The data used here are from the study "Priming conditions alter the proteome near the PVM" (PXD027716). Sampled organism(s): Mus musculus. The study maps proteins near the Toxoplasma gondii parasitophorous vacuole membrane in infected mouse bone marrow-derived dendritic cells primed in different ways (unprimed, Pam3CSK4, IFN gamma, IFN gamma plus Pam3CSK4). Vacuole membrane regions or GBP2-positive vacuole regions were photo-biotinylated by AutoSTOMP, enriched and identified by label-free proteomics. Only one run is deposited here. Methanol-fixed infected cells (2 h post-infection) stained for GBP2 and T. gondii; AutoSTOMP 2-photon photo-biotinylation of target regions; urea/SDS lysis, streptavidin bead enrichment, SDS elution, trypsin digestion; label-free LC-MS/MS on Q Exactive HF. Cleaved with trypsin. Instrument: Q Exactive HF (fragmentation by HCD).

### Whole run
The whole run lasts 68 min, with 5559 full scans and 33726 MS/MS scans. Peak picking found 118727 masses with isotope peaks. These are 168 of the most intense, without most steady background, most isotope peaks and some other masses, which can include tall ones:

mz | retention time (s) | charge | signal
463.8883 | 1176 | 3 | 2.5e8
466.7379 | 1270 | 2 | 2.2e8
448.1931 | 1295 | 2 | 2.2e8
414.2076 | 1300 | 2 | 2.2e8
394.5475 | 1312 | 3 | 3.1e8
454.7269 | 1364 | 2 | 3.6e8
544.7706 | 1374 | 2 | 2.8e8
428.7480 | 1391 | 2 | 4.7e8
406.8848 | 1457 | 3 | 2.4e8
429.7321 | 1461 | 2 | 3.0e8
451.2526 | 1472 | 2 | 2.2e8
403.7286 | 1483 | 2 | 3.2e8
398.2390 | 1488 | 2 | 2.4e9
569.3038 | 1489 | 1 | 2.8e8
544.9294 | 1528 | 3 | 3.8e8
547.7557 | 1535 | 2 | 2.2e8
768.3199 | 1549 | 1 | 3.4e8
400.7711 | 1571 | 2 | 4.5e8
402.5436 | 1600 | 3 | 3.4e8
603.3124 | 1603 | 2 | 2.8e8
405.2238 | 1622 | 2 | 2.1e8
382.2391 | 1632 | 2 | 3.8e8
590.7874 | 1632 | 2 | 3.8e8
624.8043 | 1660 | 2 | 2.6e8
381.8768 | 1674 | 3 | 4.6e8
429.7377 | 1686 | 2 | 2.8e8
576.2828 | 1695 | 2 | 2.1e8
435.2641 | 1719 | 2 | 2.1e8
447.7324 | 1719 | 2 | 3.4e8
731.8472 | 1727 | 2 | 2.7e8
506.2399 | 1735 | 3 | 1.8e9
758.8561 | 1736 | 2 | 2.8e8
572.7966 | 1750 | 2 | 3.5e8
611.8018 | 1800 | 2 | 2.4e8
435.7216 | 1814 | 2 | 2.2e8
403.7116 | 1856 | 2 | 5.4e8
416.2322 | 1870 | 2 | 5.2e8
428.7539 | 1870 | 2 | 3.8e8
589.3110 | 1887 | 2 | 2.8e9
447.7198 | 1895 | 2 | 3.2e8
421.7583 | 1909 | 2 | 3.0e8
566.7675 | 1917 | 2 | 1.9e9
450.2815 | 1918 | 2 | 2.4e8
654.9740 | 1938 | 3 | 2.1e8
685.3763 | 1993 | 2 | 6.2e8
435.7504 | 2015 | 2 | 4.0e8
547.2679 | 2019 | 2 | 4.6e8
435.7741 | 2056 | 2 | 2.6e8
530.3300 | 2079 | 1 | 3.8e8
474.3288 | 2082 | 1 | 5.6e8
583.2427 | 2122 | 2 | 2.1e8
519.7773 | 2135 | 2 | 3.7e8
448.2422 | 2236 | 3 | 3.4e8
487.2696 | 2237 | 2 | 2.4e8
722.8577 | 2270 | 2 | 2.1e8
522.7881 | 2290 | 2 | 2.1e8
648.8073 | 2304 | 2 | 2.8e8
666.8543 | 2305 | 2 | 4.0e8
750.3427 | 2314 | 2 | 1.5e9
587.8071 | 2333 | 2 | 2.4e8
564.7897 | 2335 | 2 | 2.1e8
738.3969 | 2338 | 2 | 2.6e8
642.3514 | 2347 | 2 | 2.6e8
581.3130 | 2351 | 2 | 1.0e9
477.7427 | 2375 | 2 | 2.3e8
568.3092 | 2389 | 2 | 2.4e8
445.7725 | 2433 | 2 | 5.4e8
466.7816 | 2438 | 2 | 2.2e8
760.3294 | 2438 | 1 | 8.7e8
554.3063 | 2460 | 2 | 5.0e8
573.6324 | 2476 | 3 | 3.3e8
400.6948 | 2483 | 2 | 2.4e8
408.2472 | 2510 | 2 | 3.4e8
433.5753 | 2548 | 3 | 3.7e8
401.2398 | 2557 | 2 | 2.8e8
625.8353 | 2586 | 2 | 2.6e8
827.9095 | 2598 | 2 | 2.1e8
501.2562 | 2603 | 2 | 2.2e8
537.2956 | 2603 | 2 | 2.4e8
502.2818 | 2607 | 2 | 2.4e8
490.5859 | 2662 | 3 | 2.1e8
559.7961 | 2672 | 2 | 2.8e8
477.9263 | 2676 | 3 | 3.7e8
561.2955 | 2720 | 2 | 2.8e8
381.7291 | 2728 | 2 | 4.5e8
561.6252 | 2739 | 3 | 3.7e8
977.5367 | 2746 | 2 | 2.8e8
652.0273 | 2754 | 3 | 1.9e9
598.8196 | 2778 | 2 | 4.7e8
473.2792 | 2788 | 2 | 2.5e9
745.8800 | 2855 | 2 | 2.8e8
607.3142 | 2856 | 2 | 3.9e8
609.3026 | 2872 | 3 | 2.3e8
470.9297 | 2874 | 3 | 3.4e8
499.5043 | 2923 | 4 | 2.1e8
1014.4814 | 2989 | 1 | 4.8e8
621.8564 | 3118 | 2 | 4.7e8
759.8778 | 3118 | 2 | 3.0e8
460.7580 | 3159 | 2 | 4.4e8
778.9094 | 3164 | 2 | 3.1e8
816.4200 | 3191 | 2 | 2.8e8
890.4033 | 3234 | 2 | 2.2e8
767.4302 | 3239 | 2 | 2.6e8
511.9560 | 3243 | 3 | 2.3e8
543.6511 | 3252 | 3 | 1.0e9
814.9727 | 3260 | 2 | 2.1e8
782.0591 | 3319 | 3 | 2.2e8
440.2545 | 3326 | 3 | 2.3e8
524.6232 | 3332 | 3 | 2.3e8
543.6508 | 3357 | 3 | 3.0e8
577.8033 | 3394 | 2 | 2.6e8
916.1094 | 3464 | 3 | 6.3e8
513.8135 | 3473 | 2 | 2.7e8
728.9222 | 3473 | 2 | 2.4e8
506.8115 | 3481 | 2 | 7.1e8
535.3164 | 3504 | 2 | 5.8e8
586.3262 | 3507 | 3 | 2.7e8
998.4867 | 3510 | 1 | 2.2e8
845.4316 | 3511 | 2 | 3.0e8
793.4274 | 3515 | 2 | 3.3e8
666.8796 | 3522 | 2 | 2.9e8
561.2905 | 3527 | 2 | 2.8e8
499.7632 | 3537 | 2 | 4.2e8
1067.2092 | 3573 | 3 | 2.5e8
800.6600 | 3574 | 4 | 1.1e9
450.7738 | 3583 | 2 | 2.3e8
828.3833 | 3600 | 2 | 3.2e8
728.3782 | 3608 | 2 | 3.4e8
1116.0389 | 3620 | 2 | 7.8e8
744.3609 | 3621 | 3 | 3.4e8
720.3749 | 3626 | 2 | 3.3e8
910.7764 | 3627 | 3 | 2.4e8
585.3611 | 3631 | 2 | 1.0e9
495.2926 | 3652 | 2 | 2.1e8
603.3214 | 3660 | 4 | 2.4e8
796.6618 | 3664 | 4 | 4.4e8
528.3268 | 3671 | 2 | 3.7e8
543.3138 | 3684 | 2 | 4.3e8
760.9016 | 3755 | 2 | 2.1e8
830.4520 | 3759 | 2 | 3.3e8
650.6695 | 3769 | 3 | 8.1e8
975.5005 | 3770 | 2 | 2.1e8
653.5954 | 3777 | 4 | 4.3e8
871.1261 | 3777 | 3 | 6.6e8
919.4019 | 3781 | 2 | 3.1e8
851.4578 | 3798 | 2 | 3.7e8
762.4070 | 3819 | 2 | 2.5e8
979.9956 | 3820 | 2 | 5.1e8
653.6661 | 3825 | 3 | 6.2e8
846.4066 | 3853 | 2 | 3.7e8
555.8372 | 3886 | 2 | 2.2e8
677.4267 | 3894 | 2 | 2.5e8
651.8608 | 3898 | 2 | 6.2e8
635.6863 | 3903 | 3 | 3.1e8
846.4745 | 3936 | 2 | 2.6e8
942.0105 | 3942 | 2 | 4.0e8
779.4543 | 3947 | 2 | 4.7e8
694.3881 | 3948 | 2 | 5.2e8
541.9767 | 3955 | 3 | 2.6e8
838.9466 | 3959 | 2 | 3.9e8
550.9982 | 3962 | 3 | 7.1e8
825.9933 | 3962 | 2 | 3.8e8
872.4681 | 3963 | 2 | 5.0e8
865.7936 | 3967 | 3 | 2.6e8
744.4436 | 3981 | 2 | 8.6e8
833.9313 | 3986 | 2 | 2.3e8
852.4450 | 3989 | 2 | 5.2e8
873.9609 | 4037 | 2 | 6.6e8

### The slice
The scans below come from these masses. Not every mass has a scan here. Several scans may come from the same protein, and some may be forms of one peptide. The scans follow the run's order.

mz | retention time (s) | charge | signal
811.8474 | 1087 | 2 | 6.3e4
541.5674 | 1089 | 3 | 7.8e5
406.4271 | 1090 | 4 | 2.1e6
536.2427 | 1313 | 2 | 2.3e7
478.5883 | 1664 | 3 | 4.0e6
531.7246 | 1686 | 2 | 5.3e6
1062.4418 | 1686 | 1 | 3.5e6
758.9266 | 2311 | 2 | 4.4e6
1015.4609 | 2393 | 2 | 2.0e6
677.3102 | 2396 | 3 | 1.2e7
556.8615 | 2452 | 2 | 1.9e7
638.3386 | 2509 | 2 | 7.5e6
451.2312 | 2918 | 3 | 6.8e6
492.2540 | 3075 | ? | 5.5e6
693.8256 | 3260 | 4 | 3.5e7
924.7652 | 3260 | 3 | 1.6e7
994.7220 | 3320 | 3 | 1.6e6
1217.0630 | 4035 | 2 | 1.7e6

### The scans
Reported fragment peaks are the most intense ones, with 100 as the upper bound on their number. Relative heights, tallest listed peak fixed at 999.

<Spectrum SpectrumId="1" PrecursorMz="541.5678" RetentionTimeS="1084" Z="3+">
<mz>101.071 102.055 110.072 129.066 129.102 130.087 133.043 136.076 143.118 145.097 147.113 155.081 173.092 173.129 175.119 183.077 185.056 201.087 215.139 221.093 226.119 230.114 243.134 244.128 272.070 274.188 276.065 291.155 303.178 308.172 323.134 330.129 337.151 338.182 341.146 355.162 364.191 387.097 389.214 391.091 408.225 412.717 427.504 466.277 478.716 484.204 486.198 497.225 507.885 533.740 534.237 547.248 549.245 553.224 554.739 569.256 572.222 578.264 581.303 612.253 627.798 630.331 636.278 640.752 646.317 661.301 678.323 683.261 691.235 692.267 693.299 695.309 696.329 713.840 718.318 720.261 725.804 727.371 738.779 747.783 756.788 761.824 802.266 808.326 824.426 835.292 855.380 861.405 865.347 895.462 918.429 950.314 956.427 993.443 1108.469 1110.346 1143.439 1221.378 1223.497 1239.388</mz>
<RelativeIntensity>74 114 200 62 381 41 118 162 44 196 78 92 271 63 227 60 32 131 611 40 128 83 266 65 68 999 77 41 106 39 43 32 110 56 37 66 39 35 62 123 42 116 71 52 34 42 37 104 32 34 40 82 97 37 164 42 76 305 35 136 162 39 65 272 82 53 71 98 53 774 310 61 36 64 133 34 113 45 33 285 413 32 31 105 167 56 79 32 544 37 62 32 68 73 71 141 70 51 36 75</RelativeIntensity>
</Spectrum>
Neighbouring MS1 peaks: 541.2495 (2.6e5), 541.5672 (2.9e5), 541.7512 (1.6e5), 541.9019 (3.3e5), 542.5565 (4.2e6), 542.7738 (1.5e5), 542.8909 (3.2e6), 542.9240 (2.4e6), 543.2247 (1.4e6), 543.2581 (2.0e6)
Top hit: TAGIHGDC[+57.0215]DDDKYR
Probability correct: 0.99
Other contenders: none found
Annotation:
| m/z | ion |
|---|---|
| 110.072 | H immonium |
| 133.043 | C(cam) immonium |
| 136.076 | Y immonium |
| 145.097 | a2 |
| 155.081 | b2-H2O |
| 173.092 | b2 |
| 175.119 | y1 |
| 230.114 | b3 |
| 291.155 | y4 2+ |
| 338.182 | y2 |
| 466.277 | y3 |
| 484.204 | y12 3+ |
| 486.198 | y7 2+ |
| 507.885 | y13 3+ |
| 572.222 | y9 2+ |
| 581.303 | y4 |
| 640.752 | y10 2+ |
| 678.323 | y5-H2O |
| 696.329 | y5 |
| 725.804 | y12 2+ |
| 1143.439 | y9 |

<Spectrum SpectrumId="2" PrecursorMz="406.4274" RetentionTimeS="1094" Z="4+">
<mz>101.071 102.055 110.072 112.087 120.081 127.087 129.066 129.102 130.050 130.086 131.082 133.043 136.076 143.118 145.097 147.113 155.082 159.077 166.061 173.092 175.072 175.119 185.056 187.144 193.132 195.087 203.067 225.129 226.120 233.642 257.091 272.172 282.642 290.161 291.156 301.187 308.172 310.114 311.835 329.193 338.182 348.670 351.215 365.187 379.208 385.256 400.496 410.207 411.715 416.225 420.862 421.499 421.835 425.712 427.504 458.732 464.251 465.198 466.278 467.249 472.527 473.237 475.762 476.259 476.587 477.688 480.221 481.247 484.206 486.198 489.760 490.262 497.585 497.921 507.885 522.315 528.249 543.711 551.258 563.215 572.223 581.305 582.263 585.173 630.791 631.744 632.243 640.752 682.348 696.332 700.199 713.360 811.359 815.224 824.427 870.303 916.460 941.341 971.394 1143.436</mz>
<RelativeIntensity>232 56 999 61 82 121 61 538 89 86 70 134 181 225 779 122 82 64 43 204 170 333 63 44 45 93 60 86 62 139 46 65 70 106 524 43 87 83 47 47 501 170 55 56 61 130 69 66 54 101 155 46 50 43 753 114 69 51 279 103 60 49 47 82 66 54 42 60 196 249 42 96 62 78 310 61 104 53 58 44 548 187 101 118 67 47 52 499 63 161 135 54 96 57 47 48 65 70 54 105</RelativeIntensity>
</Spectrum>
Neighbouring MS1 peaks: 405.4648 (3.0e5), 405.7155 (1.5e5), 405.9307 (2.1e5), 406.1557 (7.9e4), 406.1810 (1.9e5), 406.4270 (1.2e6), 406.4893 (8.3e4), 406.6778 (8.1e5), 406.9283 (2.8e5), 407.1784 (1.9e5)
Same neutral mass as scan 1, in a different charge state and at about the same time. The peaks in common include that scan's y4 2+, y5, y7 2+, y9, y9 2+, y10 2+, y12 3+ and y13 3+.
Top hit: TAGIHGDC[+57.0215]DDDKYR
Probability correct: 0.99
Other contenders: none found
Annotation:
| m/z | ion |
|---|---|
| 101.071 | int. AG-CO |
| 110.072 | H immonium |
| 112.087 | R-NH3 immonium |
| 129.066 | int. AG |
| 133.043 | C(cam) immonium |
| 136.076 | Y immonium |
| 145.097 | a2 |
| 155.082 | b2-H2O |
| 173.092 | b2 |
| 175.119 | y1 |
| 195.087 | int. HG |
| 225.129 | y3-NH3 2+ |
| 233.642 | y3 2+ |
| 282.642 | y4-NH3 2+ |
| 291.156 | y4 2+ |
| 308.172 | int. GIH |
| 310.114 | int. HGD |
| 338.182 | y2 |
| 348.670 | y5 2+ |
| 379.208 | int. AGIH |
| 427.504 | y10 3+ |
| 465.198 | y11 3+ |
| 466.278 | y3 |
| 477.688 | y7-NH3 2+ |
| 484.206 | y12 3+ |
| 486.198 | y7 2+ |
| 507.885 | y13 3+ |
| 543.711 | y8 2+ |
| 563.215 | y9-H2O 2+ |
| 572.223 | y9 2+ |
| 581.305 | y4 |
| 631.744 | y10-H2O 2+ |
| 632.243 | y10-NH3 2+ |
| 640.752 | y10 2+ |
| 696.332 | y5 |
| 811.359 | y6 |
| 971.394 | y7 |
| 1143.436 | y9 |

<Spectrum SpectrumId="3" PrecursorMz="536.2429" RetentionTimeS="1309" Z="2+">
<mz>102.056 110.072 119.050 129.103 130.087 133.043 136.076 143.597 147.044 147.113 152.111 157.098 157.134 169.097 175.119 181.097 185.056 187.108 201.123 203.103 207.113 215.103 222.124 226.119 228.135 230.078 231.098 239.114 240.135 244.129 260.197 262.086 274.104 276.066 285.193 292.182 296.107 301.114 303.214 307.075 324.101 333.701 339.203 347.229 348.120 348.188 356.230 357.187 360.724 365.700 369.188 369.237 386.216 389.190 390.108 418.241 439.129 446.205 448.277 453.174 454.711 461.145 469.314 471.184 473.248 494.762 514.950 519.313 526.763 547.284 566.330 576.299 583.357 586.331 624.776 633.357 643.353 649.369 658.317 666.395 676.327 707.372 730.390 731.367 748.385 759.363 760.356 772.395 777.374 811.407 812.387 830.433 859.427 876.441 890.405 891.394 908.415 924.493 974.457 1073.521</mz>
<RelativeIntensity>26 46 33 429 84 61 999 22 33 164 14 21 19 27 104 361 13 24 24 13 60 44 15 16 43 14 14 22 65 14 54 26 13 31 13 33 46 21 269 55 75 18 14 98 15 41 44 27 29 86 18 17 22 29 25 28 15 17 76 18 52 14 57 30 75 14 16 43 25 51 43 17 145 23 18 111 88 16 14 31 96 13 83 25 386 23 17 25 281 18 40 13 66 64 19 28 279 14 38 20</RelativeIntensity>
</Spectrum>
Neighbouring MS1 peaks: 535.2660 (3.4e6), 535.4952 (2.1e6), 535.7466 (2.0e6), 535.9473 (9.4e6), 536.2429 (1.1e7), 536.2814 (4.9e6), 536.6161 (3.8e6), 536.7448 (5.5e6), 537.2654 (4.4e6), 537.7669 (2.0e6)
Top hit: YC[+57.0215]DNATSLK
Probability correct: 0.99
Other contenders: none found
Annotation:
| m/z | ion |
|---|---|
| 129.103 | y1-H2O |
| 130.087 | y1-NH3 |
| 133.043 | C(cam) immonium |
| 136.076 | Y immonium |
| 147.113 | y1 |
| 260.197 | y2 |
| 296.107 | a2 |
| 301.114 | int. DNA |
| 324.101 | b2 |
| 347.229 | y3 |
| 390.108 | int. C[+57.0215]DN |
| 439.129 | b3 |
| 448.277 | y4 |
| 454.711 | y8 2+ |
| 461.145 | int. C[+57.0215]DNA |
| 519.313 | y5 |
| 633.357 | y6 |
| 748.385 | y7 |
| 890.405 | y8-H2O |
| 891.394 | y8-NH3 |
| 908.415 | y8 |
Looks chimeric with: KGVAINM[+15.9949]VTEEDKR (3+), giving y1 175.119, b3 285.193, y2 303.214, b4 356.230, y3 418.241, b5 469.314, y4 547.284, b6 583.357, y5 676.327, b7 730.390, y6 777.374, y7 876.441

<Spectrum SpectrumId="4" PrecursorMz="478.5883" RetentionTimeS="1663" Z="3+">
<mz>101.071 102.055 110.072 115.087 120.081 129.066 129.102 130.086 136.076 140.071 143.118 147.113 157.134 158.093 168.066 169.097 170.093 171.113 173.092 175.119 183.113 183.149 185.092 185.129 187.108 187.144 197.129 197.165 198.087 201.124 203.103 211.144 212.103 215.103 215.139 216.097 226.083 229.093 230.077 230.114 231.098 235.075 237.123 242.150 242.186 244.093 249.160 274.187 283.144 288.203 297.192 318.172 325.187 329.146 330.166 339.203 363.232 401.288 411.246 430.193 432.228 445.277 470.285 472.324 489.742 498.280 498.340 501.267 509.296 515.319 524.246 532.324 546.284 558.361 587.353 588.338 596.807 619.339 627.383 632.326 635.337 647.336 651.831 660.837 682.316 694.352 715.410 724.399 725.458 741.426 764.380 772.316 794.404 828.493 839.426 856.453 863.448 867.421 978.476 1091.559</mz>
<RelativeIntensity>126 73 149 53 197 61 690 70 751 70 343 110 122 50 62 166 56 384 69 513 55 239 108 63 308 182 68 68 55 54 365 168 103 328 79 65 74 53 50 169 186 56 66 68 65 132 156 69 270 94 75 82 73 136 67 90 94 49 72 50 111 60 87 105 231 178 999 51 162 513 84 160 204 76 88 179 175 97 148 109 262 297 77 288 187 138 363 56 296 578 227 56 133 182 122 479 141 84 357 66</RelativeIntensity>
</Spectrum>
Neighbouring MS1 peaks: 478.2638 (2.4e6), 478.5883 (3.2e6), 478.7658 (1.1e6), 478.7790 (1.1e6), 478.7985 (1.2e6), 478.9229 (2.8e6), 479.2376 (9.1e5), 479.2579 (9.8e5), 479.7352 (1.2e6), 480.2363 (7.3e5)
Top hit: LGATIDVEHSHVR
Probability correct: 0.99
Other contenders: none found
Annotation:
| m/z | ion |
|---|---|
| 102.055 | E immonium |
| 110.072 | H immonium |
| 143.118 | a2 |
| 158.093 | y1-NH3 |
| 171.113 | b2 |
| 175.119 | y1 |
| 212.103 | int. GAT-H2O |
| 230.114 | int. GAT |
| 242.150 | b3 |
| 274.187 | y2 |
| 318.172 | y5 2+ |
| 325.187 | b4-H2O |
| 330.166 | int. TID |
| 411.246 | y3 |
| 432.228 | y7 2+ |
| 489.742 | y8 2+ |
| 498.280 | y4 |
| 546.284 | y9 2+ |
| 596.807 | y10 2+ |
| 632.326 | y11 2+ |
| 635.337 | y5 |
| 651.831 | y12-H2O 2+ |
| 660.837 | y12 2+ |
| 764.380 | y6 |
| 863.448 | y7 |
| 978.476 | y8 |
| 1091.559 | y9 |
Looks chimeric with: VDNEPIIR (2+), giving b2 215.103, y2 288.203, b3 329.146, y3 401.288, y4 498.340, y5 627.383, y6 741.426, y7 856.453

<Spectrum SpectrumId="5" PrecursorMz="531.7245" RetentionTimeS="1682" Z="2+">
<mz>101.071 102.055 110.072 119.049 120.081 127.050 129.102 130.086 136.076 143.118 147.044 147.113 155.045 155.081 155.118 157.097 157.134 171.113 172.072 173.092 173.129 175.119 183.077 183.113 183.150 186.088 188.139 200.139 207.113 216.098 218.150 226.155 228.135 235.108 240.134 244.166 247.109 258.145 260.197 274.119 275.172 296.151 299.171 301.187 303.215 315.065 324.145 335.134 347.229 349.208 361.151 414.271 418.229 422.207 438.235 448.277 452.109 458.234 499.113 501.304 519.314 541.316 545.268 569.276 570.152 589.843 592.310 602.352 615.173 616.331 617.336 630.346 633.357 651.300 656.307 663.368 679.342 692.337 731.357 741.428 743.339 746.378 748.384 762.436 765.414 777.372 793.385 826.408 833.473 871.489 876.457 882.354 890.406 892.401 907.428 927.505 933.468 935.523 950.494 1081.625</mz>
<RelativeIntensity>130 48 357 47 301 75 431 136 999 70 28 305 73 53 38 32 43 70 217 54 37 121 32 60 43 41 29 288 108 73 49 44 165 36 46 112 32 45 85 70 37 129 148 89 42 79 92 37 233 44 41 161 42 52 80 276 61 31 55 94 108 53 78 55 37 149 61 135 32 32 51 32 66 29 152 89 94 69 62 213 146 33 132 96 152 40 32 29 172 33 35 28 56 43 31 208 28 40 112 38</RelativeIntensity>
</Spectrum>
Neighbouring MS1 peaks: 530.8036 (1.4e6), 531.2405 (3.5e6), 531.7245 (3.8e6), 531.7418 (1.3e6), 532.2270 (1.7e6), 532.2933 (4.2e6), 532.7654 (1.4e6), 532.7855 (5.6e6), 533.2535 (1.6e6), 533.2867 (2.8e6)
Compared with scan 3, the neutral mass is about 9.04 Da lighter. Recurring here: that scan's y1, y2, y3, y4, y5, y6 and y7. Shifted by that mass: that scan's b2 to 315.065.
Top hit: YC[+47.9847]DNATSLK
Probability correct: 0.90
Other contenders: none found
Annotation:
| m/z | ion |
|---|---|
| 129.102 | y1-H2O |
| 130.086 | y1-NH3 |
| 136.076 | Y immonium |
| 147.113 | y1 |
| 260.197 | y2 |
| 315.065 | b2 |
| 347.229 | y3 |
| 448.277 | y4 |
| 452.109 | int. C[+47.9847]DNA |
| 501.304 | y5-H2O |
| 519.314 | y5 |
| 615.173 | b5 |
| 616.331 | y6-NH3 |
| 633.357 | y6 |
| 731.357 | y7-NH3 |
| 748.384 | y7 |
| 882.354 | y8-NH3 |

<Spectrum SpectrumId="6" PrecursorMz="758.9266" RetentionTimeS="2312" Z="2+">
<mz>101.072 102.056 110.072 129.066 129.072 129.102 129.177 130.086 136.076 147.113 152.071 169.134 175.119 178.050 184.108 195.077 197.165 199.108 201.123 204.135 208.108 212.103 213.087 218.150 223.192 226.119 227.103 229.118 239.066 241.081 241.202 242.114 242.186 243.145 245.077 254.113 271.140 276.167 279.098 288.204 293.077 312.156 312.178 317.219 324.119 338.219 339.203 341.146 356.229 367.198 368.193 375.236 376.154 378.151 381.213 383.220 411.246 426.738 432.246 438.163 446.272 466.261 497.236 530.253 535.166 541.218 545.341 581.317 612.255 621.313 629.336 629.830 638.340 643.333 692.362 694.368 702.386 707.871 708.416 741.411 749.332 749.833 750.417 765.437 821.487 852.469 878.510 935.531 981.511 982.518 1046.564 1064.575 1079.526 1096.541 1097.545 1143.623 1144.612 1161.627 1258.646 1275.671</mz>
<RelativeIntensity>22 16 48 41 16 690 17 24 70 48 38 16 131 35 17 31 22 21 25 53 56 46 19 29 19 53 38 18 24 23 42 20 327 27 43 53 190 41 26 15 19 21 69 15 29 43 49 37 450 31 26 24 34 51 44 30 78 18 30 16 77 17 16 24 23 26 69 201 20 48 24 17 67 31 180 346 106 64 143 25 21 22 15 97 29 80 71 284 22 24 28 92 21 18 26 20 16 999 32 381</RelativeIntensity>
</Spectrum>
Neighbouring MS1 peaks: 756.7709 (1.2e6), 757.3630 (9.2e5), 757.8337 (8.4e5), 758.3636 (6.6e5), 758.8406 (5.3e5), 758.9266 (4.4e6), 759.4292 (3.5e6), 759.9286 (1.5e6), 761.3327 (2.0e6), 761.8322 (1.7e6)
Top hit: IKNPEGGLYVAVTR
Probability correct: 0.99
Other contenders: none found
Annotation:
| m/z | ion |
|---|---|
| 102.056 | E immonium |
| 136.076 | Y immonium |
| 175.119 | y1 |
| 184.108 | int. NP-CO |
| 199.108 | int. PE-CO |
| 201.123 | int. VT |
| 212.103 | int. NP |
| 227.103 | int. PE |
| 242.186 | b2 |
| 243.145 | int. KN |
| 276.167 | y2 |
| 338.219 | b3-H2O |
| 339.203 | b3-NH3 |
| 341.146 | int. NPE |
| 356.229 | b3 |
| 375.236 | y3 |
| 411.246 | y7 2+ |
| 446.272 | y4 |
| 545.341 | y5 |
| 581.317 | y11 2+ |
| 629.336 | y12-H2O 2+ |
| 629.830 | y12-NH3 2+ |
| 638.340 | y12 2+ |
| 702.386 | y13 2+ |
| 750.417 | p-NH3 2+ |
| 821.487 | y7 |
| 878.510 | y8 |
| 935.531 | y9 |
| 1046.564 | y10-H2O |
| 1064.575 | y10 |
| 1143.623 | y11-H2O |
| 1161.627 | y11 |
| 1258.646 | y12-NH3 |
| 1275.671 | y12 |

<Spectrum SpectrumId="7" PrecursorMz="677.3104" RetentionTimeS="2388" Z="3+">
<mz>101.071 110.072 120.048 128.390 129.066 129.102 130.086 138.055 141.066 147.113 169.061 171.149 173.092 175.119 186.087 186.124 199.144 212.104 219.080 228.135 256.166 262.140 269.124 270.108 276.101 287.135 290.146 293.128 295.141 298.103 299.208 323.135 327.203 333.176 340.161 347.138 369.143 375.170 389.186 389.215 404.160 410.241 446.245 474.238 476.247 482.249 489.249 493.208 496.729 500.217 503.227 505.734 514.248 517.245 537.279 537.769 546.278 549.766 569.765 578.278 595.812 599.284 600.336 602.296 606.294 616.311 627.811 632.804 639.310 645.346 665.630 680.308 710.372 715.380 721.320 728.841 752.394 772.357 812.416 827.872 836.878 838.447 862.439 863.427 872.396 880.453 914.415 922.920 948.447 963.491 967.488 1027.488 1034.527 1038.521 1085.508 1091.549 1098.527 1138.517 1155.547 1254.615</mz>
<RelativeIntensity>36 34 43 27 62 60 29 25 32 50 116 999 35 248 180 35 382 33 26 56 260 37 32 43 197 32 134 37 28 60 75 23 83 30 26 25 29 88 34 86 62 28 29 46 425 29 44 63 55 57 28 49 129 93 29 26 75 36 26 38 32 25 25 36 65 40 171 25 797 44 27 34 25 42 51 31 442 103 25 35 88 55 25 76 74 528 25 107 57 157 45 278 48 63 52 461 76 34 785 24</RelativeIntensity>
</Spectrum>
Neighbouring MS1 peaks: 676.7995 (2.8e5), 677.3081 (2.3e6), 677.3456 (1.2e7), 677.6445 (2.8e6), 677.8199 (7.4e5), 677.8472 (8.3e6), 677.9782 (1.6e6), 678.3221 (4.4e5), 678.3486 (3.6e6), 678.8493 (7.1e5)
Top hit: GQTAESLEEHNLDIC[+57.0215]ADK
Probability correct: 0.90
Other contenders: none found
Annotation:
| m/z | ion |
|---|---|
| 101.071 | Q immonium |
| 110.072 | H immonium |
| 129.102 | y1-H2O |
| 130.086 | y1-NH3 |
| 147.113 | y1 |
| 169.061 | b2-NH3 |
| 186.087 | b2 |
| 262.140 | y2 |
| 269.124 | b3-H2O |
| 270.108 | b3-NH3 |
| 287.135 | b3 |
| 333.176 | y3 |
| 340.161 | b4-H2O |
| 493.208 | y4 |
| 606.294 | y5 |
| 721.320 | y6 |
| 728.841 | y12 2+ |
| 772.357 | y13 2+ |
| 827.872 | y14-H2O 2+ |
| 836.878 | y14 2+ |
| 872.396 | y15 2+ |
| 914.415 | y16-NH3 2+ |
| 922.920 | y16 2+ |
| 948.447 | y8 |
| 1085.508 | y9 |
Looks chimeric with: VVGAM[+15.9949]QLYSVDR (2+), giving y1 175.119, b2 199.144, b3 256.166, y2 290.146, b4 327.203, y3 389.215, b5 474.238, y4 476.247, b6 602.296, y5 639.310, b7 715.380, y6 752.394, y7 880.453, y8 1027.488, y9 1098.527, y10 1155.547, y11 1254.615

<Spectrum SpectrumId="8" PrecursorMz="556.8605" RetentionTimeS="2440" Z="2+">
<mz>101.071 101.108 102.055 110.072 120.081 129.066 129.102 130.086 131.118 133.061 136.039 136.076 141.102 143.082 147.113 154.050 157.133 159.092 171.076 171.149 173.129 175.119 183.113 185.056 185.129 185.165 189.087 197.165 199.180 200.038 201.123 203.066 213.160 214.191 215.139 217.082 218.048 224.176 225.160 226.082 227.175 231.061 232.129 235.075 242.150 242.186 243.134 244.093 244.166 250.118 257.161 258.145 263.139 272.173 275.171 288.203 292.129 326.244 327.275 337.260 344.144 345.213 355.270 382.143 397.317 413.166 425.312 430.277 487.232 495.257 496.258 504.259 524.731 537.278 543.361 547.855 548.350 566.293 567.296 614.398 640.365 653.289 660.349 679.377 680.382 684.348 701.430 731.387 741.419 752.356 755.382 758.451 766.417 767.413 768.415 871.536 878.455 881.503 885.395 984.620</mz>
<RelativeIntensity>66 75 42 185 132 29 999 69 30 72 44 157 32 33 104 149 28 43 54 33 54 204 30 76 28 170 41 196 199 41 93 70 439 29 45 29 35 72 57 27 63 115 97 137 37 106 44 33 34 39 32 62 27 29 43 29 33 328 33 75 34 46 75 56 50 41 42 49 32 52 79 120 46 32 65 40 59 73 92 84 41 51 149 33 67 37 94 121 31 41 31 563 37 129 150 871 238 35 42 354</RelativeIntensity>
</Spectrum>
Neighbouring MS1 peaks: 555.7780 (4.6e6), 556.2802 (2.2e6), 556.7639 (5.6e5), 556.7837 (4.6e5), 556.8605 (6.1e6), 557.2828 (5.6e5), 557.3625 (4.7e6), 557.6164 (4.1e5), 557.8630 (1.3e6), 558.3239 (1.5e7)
Top hit: KLLGSALALAR
Probability correct: 0.99
Other contenders: none found
Annotation:
| m/z | ion |
|---|---|
| 101.108 | a1 |
| 175.119 | y1 |
| 214.191 | a2 |
| 224.176 | b2-H2O |
| 225.160 | b2-NH3 |
| 242.186 | b2 |
| 258.145 | int. LGS |
| 327.275 | a3 |
| 337.260 | b3-H2O |
| 355.270 | b3 |
| 430.277 | y4 |
| 543.361 | y5 |
| 547.855 | p-H2O 2+ |
| 548.350 | p-NH3 2+ |
| 614.398 | y6 |
| 701.430 | y7 |
| 741.419 | y8-NH3 |
| 758.451 | y8 |
| 871.536 | y9 |
| 984.620 | y10 |
Looks chimeric with: DDLSLAGYQK (2+), giving y1 147.113, b2 231.061, y2 275.171, b3 344.144, y4 495.257, y5 566.293, y6 679.377

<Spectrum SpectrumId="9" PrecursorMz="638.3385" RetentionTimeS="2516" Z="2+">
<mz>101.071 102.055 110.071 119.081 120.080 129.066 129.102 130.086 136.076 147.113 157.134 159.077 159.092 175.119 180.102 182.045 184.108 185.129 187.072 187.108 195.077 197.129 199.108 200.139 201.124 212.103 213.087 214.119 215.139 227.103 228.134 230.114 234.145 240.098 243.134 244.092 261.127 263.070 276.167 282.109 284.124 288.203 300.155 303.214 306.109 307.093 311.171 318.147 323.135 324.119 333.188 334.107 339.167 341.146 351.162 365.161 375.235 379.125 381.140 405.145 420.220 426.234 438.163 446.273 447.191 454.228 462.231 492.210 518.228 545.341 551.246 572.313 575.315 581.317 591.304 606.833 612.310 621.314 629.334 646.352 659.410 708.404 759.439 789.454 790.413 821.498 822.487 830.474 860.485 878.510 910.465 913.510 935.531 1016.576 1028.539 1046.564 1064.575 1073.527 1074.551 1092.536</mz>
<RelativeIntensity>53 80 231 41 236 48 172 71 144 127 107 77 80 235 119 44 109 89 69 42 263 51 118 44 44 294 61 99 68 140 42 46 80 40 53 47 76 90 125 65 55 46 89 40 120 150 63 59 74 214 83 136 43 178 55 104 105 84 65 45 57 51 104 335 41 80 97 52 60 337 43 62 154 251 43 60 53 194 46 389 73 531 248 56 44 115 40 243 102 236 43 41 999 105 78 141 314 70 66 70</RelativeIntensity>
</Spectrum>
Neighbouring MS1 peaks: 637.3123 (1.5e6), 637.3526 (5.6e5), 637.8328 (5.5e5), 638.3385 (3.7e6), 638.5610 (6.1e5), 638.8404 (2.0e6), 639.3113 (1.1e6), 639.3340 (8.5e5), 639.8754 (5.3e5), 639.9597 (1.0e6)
Compared with scan 6, the neutral mass is about 241.18 Da lighter. Recurring here: that scan's y2, y3, y4, y5, y8, y9, y10 and y11 2+.
Top hit: NPEGGLYVAVTR
Probability correct: 0.99
Other contenders: none found
Annotation:
| m/z | ion |
|---|---|
| 102.055 | E immonium |
| 136.076 | Y immonium |
| 159.077 | int. EG-CO |
| 175.119 | y1 |
| 184.108 | a2 |
| 187.072 | int. EG |
| 195.077 | b2-NH3 |
| 199.108 | int. PE-CO |
| 201.124 | int. VT |
| 212.103 | b2 |
| 227.103 | int. PE |
| 228.134 | int. GGL |
| 244.092 | int. EGG |
| 276.167 | y2 |
| 284.124 | int. PEG |
| 323.135 | b3-H2O |
| 324.119 | b3-NH3 |
| 341.146 | b3 |
| 375.235 | y3 |
| 381.140 | b4-NH3 |
| 438.163 | b5-NH3 |
| 446.273 | y4 |
| 454.228 | int. PEGGL |
| 545.341 | y5 |
| 551.246 | b6-NH3 |
| 572.313 | y11-H2O 2+ |
| 581.317 | y11 2+ |
| 629.334 | p-H2O 2+ |
| 708.404 | y6 |
| 878.510 | y8 |
| 935.531 | y9 |
| 1046.564 | y10-H2O |
| 1064.575 | y10 |

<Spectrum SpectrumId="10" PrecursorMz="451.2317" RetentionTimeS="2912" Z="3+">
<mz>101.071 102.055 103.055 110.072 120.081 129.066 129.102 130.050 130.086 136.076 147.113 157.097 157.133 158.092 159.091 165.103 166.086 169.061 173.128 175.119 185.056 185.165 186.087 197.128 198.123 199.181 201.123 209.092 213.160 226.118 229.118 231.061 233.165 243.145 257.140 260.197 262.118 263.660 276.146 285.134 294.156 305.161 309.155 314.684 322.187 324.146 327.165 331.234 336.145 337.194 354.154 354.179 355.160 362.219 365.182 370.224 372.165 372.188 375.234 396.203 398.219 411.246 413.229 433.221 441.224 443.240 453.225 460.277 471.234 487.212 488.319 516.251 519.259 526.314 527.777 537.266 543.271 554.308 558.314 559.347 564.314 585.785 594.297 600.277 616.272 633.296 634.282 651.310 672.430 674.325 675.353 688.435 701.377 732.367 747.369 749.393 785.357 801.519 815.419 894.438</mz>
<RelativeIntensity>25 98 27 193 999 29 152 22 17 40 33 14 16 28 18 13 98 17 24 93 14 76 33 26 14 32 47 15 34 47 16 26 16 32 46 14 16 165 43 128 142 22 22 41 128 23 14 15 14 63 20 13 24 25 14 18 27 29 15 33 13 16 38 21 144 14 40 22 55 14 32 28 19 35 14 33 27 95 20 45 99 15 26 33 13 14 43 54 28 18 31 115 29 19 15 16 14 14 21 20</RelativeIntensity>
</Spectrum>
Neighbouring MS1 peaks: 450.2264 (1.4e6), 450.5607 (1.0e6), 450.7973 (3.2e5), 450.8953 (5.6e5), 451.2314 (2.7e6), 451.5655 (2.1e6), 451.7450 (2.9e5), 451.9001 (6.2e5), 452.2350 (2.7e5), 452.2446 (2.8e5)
Top hit: GVHFIFNKENF
Probability correct: 0.99
Other contenders: none found
Annotation:
| m/z | ion |
|---|---|
| 102.055 | E immonium |
| 110.072 | H immonium |
| 120.081 | F immonium |
| 129.102 | a2 |
| 157.097 | b2 |
| 166.086 | y1 |
| 243.145 | int. NK |
| 262.118 | y2-H2O |
| 276.146 | b3-H2O |
| 294.156 | b3 |
| 354.179 | int. NKE-H2O |
| 372.188 | int. NKE |
| 398.219 | int. HFI |
| 413.229 | a4 |
| 441.224 | b4 |
| 519.259 | y4-H2O |
| 526.314 | a5 |
| 527.777 | b9-H2O 2+ |
| 537.266 | y4 |
| 554.308 | b5 |
| 633.296 | y5-H2O |
| 634.282 | y5-NH3 |
| 651.310 | y5 |
| 701.377 | b6 |
| 815.419 | b7 |
| 894.438 | y7-NH3 |
Looks chimeric with: HFSVEGQLEFR (3+), giving y1 175.119, b2 285.134, y2 322.187, b3 372.165, b4 471.234, y4 564.314, b5 600.277, y6 749.393, b7 785.357

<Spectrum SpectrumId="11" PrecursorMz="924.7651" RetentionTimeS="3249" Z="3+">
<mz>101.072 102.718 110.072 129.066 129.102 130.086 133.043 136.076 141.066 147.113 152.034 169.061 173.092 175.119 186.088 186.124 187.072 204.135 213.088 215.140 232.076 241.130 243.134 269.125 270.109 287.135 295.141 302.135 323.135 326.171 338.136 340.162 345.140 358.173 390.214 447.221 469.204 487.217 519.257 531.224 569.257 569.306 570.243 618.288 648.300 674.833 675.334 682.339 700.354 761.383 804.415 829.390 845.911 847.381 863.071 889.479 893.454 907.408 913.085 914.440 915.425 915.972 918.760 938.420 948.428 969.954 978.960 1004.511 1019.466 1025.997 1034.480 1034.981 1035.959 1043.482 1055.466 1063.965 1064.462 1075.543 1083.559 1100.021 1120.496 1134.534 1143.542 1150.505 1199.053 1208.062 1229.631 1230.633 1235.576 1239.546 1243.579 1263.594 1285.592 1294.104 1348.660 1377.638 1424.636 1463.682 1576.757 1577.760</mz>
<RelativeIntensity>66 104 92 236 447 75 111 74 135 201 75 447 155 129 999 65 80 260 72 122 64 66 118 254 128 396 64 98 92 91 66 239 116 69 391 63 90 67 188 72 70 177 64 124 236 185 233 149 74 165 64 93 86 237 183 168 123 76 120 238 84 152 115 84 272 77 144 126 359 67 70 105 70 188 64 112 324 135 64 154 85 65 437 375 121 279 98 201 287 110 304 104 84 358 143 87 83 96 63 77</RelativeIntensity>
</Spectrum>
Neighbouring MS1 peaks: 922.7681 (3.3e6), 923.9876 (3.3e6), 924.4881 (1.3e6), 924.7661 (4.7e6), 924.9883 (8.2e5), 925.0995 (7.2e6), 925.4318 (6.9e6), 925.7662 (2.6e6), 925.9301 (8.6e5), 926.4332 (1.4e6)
Relative to scan 7, the neutral mass is about 742.36 Da heavier. Recurring here: that scan's b2, b3 and y1. Moved by the same mass: that scan's y2 to 1004.511 (y8 here), y3 to 1075.543 (y9 here), y4 to 1235.576 (y10 here), y5 to 1348.660 (y11 here), y6 to 1463.682 (y12 here).
Top hit: GQTAESLEEHNLDIC[+57.0215]ADKIEEWGK
Probability correct: 0.99
Other contenders: none found
Annotation:
| m/z | ion |
|---|---|
| 101.072 | Q immonium |
| 110.072 | H immonium |
| 129.102 | y1-H2O |
| 130.086 | y1-NH3 |
| 133.043 | C(cam) immonium |
| 147.113 | y1 |
| 169.061 | b2-NH3 |
| 173.092 | int. TA |
| 186.088 | b2 |
| 186.124 | y2-H2O |
| 187.072 | int. AD |
| 204.135 | y2 |
| 215.140 | int. LE-CO |
| 232.076 | int. C[+57.0215]A |
| 243.134 | int. LE |
| 269.125 | b3-H2O |
| 270.109 | b3-NH3 |
| 287.135 | b3 |
| 302.135 | int. TAE |
| 340.162 | b4-H2O |
| 358.173 | b4 |
| 390.214 | y3 |
| 469.204 | b5-H2O |
| 487.217 | b5 |
| 519.257 | y4 |
| 618.288 | y10 2+ |
| 648.300 | y5 |
| 674.833 | y11 2+ |
| 675.334 | y11 2+ isotope |
| 761.383 | y6 |
| 829.390 | y21 3+ |
| 845.911 | y14 2+ |
| 863.071 | y22 3+ |
| 889.479 | y7 |
| 914.440 | y15 2+ |
| 918.760 | p-H2O 3+ |
| 969.954 | y16-H2O 2+ |
| 978.960 | y16 2+ |
| 1004.511 | y8 |
| 1034.480 | y17-H2O 2+ |
| 1034.981 | y17-H2O 2+ isotope |
| 1043.482 | y17 2+ |
| 1064.462 | b10-H2O |
| 1075.543 | y9 |
| 1100.021 | y18 2+ |
| 1134.534 | y19-H2O 2+ |
| 1143.542 | y19 2+ |
| 1199.053 | y20-H2O 2+ |
| 1208.062 | y20 2+ |
| 1235.576 | y10 |
| 1243.579 | y21 2+ |
| 1285.592 | y22-NH3 2+ |
| 1294.104 | y22 2+ |
| 1348.660 | y11 |
| 1424.636 | b13 |
| 1463.682 | y12 |
| 1576.757 | y13 |
| 1577.760 | y13 isotope |

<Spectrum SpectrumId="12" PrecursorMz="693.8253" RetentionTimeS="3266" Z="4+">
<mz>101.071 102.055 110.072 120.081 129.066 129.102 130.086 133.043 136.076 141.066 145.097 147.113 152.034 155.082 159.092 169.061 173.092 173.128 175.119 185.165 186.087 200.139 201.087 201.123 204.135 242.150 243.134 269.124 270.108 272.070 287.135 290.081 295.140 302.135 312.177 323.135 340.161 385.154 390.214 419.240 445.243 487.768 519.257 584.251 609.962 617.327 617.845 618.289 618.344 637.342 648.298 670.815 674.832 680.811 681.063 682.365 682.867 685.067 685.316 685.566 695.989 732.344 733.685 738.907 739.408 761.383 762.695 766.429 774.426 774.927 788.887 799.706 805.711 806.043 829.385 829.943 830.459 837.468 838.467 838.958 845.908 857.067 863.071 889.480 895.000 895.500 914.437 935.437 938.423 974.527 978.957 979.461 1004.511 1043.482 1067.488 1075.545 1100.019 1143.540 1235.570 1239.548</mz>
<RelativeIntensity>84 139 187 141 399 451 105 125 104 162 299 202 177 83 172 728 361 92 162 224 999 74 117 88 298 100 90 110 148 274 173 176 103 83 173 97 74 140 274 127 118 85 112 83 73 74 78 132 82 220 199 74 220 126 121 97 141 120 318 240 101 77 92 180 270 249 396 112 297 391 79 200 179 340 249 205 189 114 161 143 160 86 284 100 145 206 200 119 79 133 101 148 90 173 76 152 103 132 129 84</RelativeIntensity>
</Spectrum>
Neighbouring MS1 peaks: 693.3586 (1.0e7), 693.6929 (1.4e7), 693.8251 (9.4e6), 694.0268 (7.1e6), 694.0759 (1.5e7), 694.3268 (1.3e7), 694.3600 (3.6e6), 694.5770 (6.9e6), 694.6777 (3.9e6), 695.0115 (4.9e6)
The same neutral mass as scan 11, at another charge and at about the same time. The peaks in common include scan 11's y14 2+, y15 2+, y16 2+, y17 2+, y18 2+, y19 2+, y21 3+ and y22 3+.
Top hit: GQTAESLEEHNLDIC[+57.0215]ADKIEEWGK
Probability correct: 0.99
Other contenders: none found
Annotation:
| m/z | ion |
|---|---|
| 101.071 | Q immonium |
| 102.055 | E immonium |
| 110.072 | H immonium |
| 129.102 | y1-H2O |
| 130.086 | y1-NH3 |
| 133.043 | C(cam) immonium |
| 145.097 | int. TA-CO |
| 147.113 | y1 |
| 155.082 | int. TA-H2O |
| 159.092 | W immonium |
| 169.061 | b2-NH3 |
| 173.092 | int. TA |
| 173.128 | int. SL-CO |
| 186.087 | b2 |
| 201.087 | int. AE |
| 201.123 | int. SL |
| 204.135 | y2 |
| 243.134 | int. LE |
| 269.124 | b3-H2O |
| 270.108 | b3-NH3 |
| 287.135 | b3 |
| 302.135 | int. TAE |
| 340.161 | b4-H2O |
| 390.214 | y3 |
| 445.243 | y7 2+ |
| 519.257 | y4 |
| 609.962 | y15 3+ |
| 618.289 | y10 2+ |
| 648.298 | y5 |
| 674.832 | y11 2+ |
| 695.989 | y17 3+ |
| 732.344 | y12 2+ |
| 733.685 | y18 3+ |
| 761.383 | y6 |
| 762.695 | y19 3+ |
| 788.887 | y13 2+ |
| 805.711 | y20 3+ |
| 806.043 | y20 3+ isotope |
| 829.385 | y21 3+ |
| 845.908 | y14 2+ |
| 863.071 | y22 3+ |
| 889.480 | y7 |
| 914.437 | y15 2+ |
| 978.957 | y16 2+ |
| 979.461 | y16 2+ isotope |
| 1004.511 | y8 |
| 1043.482 | y17 2+ |
| 1075.545 | y9 |
| 1100.019 | y18 2+ |
| 1143.540 | y19 2+ |
| 1235.570 | y10 |

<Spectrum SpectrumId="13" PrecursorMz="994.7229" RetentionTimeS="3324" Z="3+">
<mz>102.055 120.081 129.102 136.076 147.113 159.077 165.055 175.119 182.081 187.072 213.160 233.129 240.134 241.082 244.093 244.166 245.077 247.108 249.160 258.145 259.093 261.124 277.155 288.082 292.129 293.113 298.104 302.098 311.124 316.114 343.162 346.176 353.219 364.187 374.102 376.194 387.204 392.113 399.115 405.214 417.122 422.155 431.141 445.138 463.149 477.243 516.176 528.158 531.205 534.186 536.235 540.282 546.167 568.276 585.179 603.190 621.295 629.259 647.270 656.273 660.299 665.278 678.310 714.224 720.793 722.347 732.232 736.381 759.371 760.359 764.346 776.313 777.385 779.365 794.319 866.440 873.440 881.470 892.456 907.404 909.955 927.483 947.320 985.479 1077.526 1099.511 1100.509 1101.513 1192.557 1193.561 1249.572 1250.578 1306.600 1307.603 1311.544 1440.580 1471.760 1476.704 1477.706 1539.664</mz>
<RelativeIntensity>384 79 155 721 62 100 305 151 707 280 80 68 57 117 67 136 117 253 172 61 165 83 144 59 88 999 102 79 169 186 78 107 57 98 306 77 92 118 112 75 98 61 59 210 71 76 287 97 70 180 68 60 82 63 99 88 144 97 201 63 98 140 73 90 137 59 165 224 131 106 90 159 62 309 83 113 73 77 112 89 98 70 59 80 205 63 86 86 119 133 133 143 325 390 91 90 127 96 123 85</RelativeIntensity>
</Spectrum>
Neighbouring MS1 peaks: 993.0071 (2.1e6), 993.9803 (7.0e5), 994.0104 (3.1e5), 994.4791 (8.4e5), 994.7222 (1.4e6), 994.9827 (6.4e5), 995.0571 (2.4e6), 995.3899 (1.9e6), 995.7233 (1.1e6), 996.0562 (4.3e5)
Top hit: EDM[+15.9949]AALEKDYEEVGADSAEGDDEGEEY
Probability correct: 0.90
Other contenders: none found
Annotation:
| m/z | ion |
|---|---|
| 102.055 | a1 |
| 136.076 | Y immonium |
| 182.081 | y1 |
| 244.093 | int. GAD |
| 245.077 | b2 |
| 288.082 | int. GDD |
| 293.113 | y2-H2O |
| 298.104 | int. EGE-H2O |
| 302.098 | int. EGD |
| 311.124 | y2 |
| 316.114 | int. EGE |
| 343.162 | int. VGAD |
| 374.102 | b3-H2O |
| 392.113 | b3 |
| 417.122 | int. EGDD |
| 422.155 | y3-H2O |
| 431.141 | int. DEGE |
| 445.138 | b4-H2O |
| 463.149 | b4 |
| 516.176 | b5-H2O |
| 534.186 | b5 |
| 536.235 | int. EKDY |
| 629.259 | b6-H2O |
| 647.270 | b6 |
| 656.273 | b11 2+ |
| 720.793 | b12 2+ |
| 776.313 | b7 |
| 1311.544 | b11 |
| 1440.580 | b12 |
| 1539.664 | b13 |

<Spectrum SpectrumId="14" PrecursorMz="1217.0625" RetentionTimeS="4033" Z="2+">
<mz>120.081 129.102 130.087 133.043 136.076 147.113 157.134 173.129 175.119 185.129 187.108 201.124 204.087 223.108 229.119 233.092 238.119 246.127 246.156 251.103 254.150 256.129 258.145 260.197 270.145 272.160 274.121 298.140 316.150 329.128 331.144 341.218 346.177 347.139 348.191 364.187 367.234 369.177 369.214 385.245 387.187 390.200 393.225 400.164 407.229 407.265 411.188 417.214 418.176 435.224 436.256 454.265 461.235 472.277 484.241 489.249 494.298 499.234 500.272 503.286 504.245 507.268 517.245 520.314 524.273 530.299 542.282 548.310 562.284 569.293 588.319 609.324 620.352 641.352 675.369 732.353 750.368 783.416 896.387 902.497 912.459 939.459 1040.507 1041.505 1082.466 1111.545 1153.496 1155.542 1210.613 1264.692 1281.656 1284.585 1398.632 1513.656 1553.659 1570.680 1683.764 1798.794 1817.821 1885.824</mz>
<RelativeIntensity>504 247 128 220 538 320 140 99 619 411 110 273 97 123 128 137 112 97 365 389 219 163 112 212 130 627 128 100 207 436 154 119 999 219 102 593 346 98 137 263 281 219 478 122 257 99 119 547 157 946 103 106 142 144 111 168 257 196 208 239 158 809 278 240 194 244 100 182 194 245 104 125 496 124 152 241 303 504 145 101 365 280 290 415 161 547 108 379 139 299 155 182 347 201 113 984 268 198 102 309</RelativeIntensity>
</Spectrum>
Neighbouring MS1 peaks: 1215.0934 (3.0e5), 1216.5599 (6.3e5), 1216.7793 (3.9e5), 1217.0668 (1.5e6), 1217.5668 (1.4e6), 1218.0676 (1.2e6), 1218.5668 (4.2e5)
Top hit: YSIALSDIGDNENEEYLNFAR
Probability correct: 0.99
Other contenders: none found
Annotation:
| m/z | ion |
|---|---|
| 120.081 | F immonium |
| 136.076 | Y immonium |
| 157.134 | int. IA-CO |
| 173.129 | int. SI-CO |
| 175.119 | y1 |
| 185.129 | int. IA |
| 201.124 | int. SI |
| 223.108 | a2 |
| 229.119 | int. DI |
| 233.092 | b2-H2O |
| 246.156 | y2 |
| 251.103 | b2 |
| 254.150 | int. SIA-H2O |
| 272.160 | int. SIA |
| 298.140 | int. LSD-H2O |
| 316.150 | int. LSD |
| 346.177 | b3-H2O |
| 364.187 | b3 |
| 385.245 | int. SIAL |
| 387.187 | int. ALSD |
| 393.225 | y3 |
| 407.229 | a4 |
| 417.214 | b4-H2O |
| 435.224 | b4 |
| 507.268 | y4 |
| 520.314 | a5 |
| 530.299 | b5-H2O |
| 548.310 | b5 |
| 620.352 | y5 |
| 732.353 | b7-H2O |
| 750.368 | b7 |
| 783.416 | y6 |
| 912.459 | y7 |
| 1041.505 | y8 |
| 1155.542 | y9 |
| 1284.585 | y10 |
| 1398.632 | y11 |
| 1513.656 | y12 |
| 1553.659 | y13-NH3 |
| 1570.680 | y13 |
| 1683.764 | y14 |
| 1798.794 | y15 |
| 1885.824 | y16 |

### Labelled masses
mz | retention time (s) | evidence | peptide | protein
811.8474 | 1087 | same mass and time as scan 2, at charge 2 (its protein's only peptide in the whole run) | TAGIHGDC[+57.0215]DDDKYR | Zfpl1 (rests on one peptide)
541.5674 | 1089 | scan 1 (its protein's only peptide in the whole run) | TAGIHGDC[+57.0215]DDDKYR | Zfpl1 (rests on one peptide)
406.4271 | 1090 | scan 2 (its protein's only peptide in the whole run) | TAGIHGDC[+57.0215]DDDKYR | Zfpl1 (rests on one peptide)
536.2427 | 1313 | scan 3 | YC[+57.0215]DNATSLK | Cybb
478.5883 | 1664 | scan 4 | LGATIDVEHSHVR | Rraga
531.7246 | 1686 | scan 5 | YC[+47.9847]DNATSLK | Cybb
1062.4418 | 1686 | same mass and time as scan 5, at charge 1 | YC[+47.9847]DNATSLK | Cybb
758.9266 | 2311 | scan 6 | IKNPEGGLYVAVTR | Cybb
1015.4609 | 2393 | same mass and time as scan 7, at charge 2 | GQTAESLEEHNLDIC[+57.0215]ADK | Cybb
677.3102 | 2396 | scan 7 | GQTAESLEEHNLDIC[+57.0215]ADK | Cybb
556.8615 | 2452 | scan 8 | KLLGSALALAR | Cybb
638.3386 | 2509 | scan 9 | NPEGGLYVAVTR | Cybb
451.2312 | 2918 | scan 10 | GVHFIFNKENF | Cybb
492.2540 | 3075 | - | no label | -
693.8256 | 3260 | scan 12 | GQTAESLEEHNLDIC[+57.0215]ADKIEEWGK | Cybb
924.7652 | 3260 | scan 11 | GQTAESLEEHNLDIC[+57.0215]ADKIEEWGK | Cybb
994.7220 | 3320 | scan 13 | EDM[+15.9949]AALEKDYEEVGADSAEGDDEGEEY | Tuba1c
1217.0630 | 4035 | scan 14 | YSIALSDIGDNENEEYLNFAR | Cybb

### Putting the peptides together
- Scans 3, 5, 6, 7, 8, 9, 10, 11, 12 and 14: 8 peptides of NADPH oxidase 2 (Cybb, Q61093). These scans cover residues 44-54, 137-157, 160-173, 230-253, 427-435 and 560-570 of its 570 residues.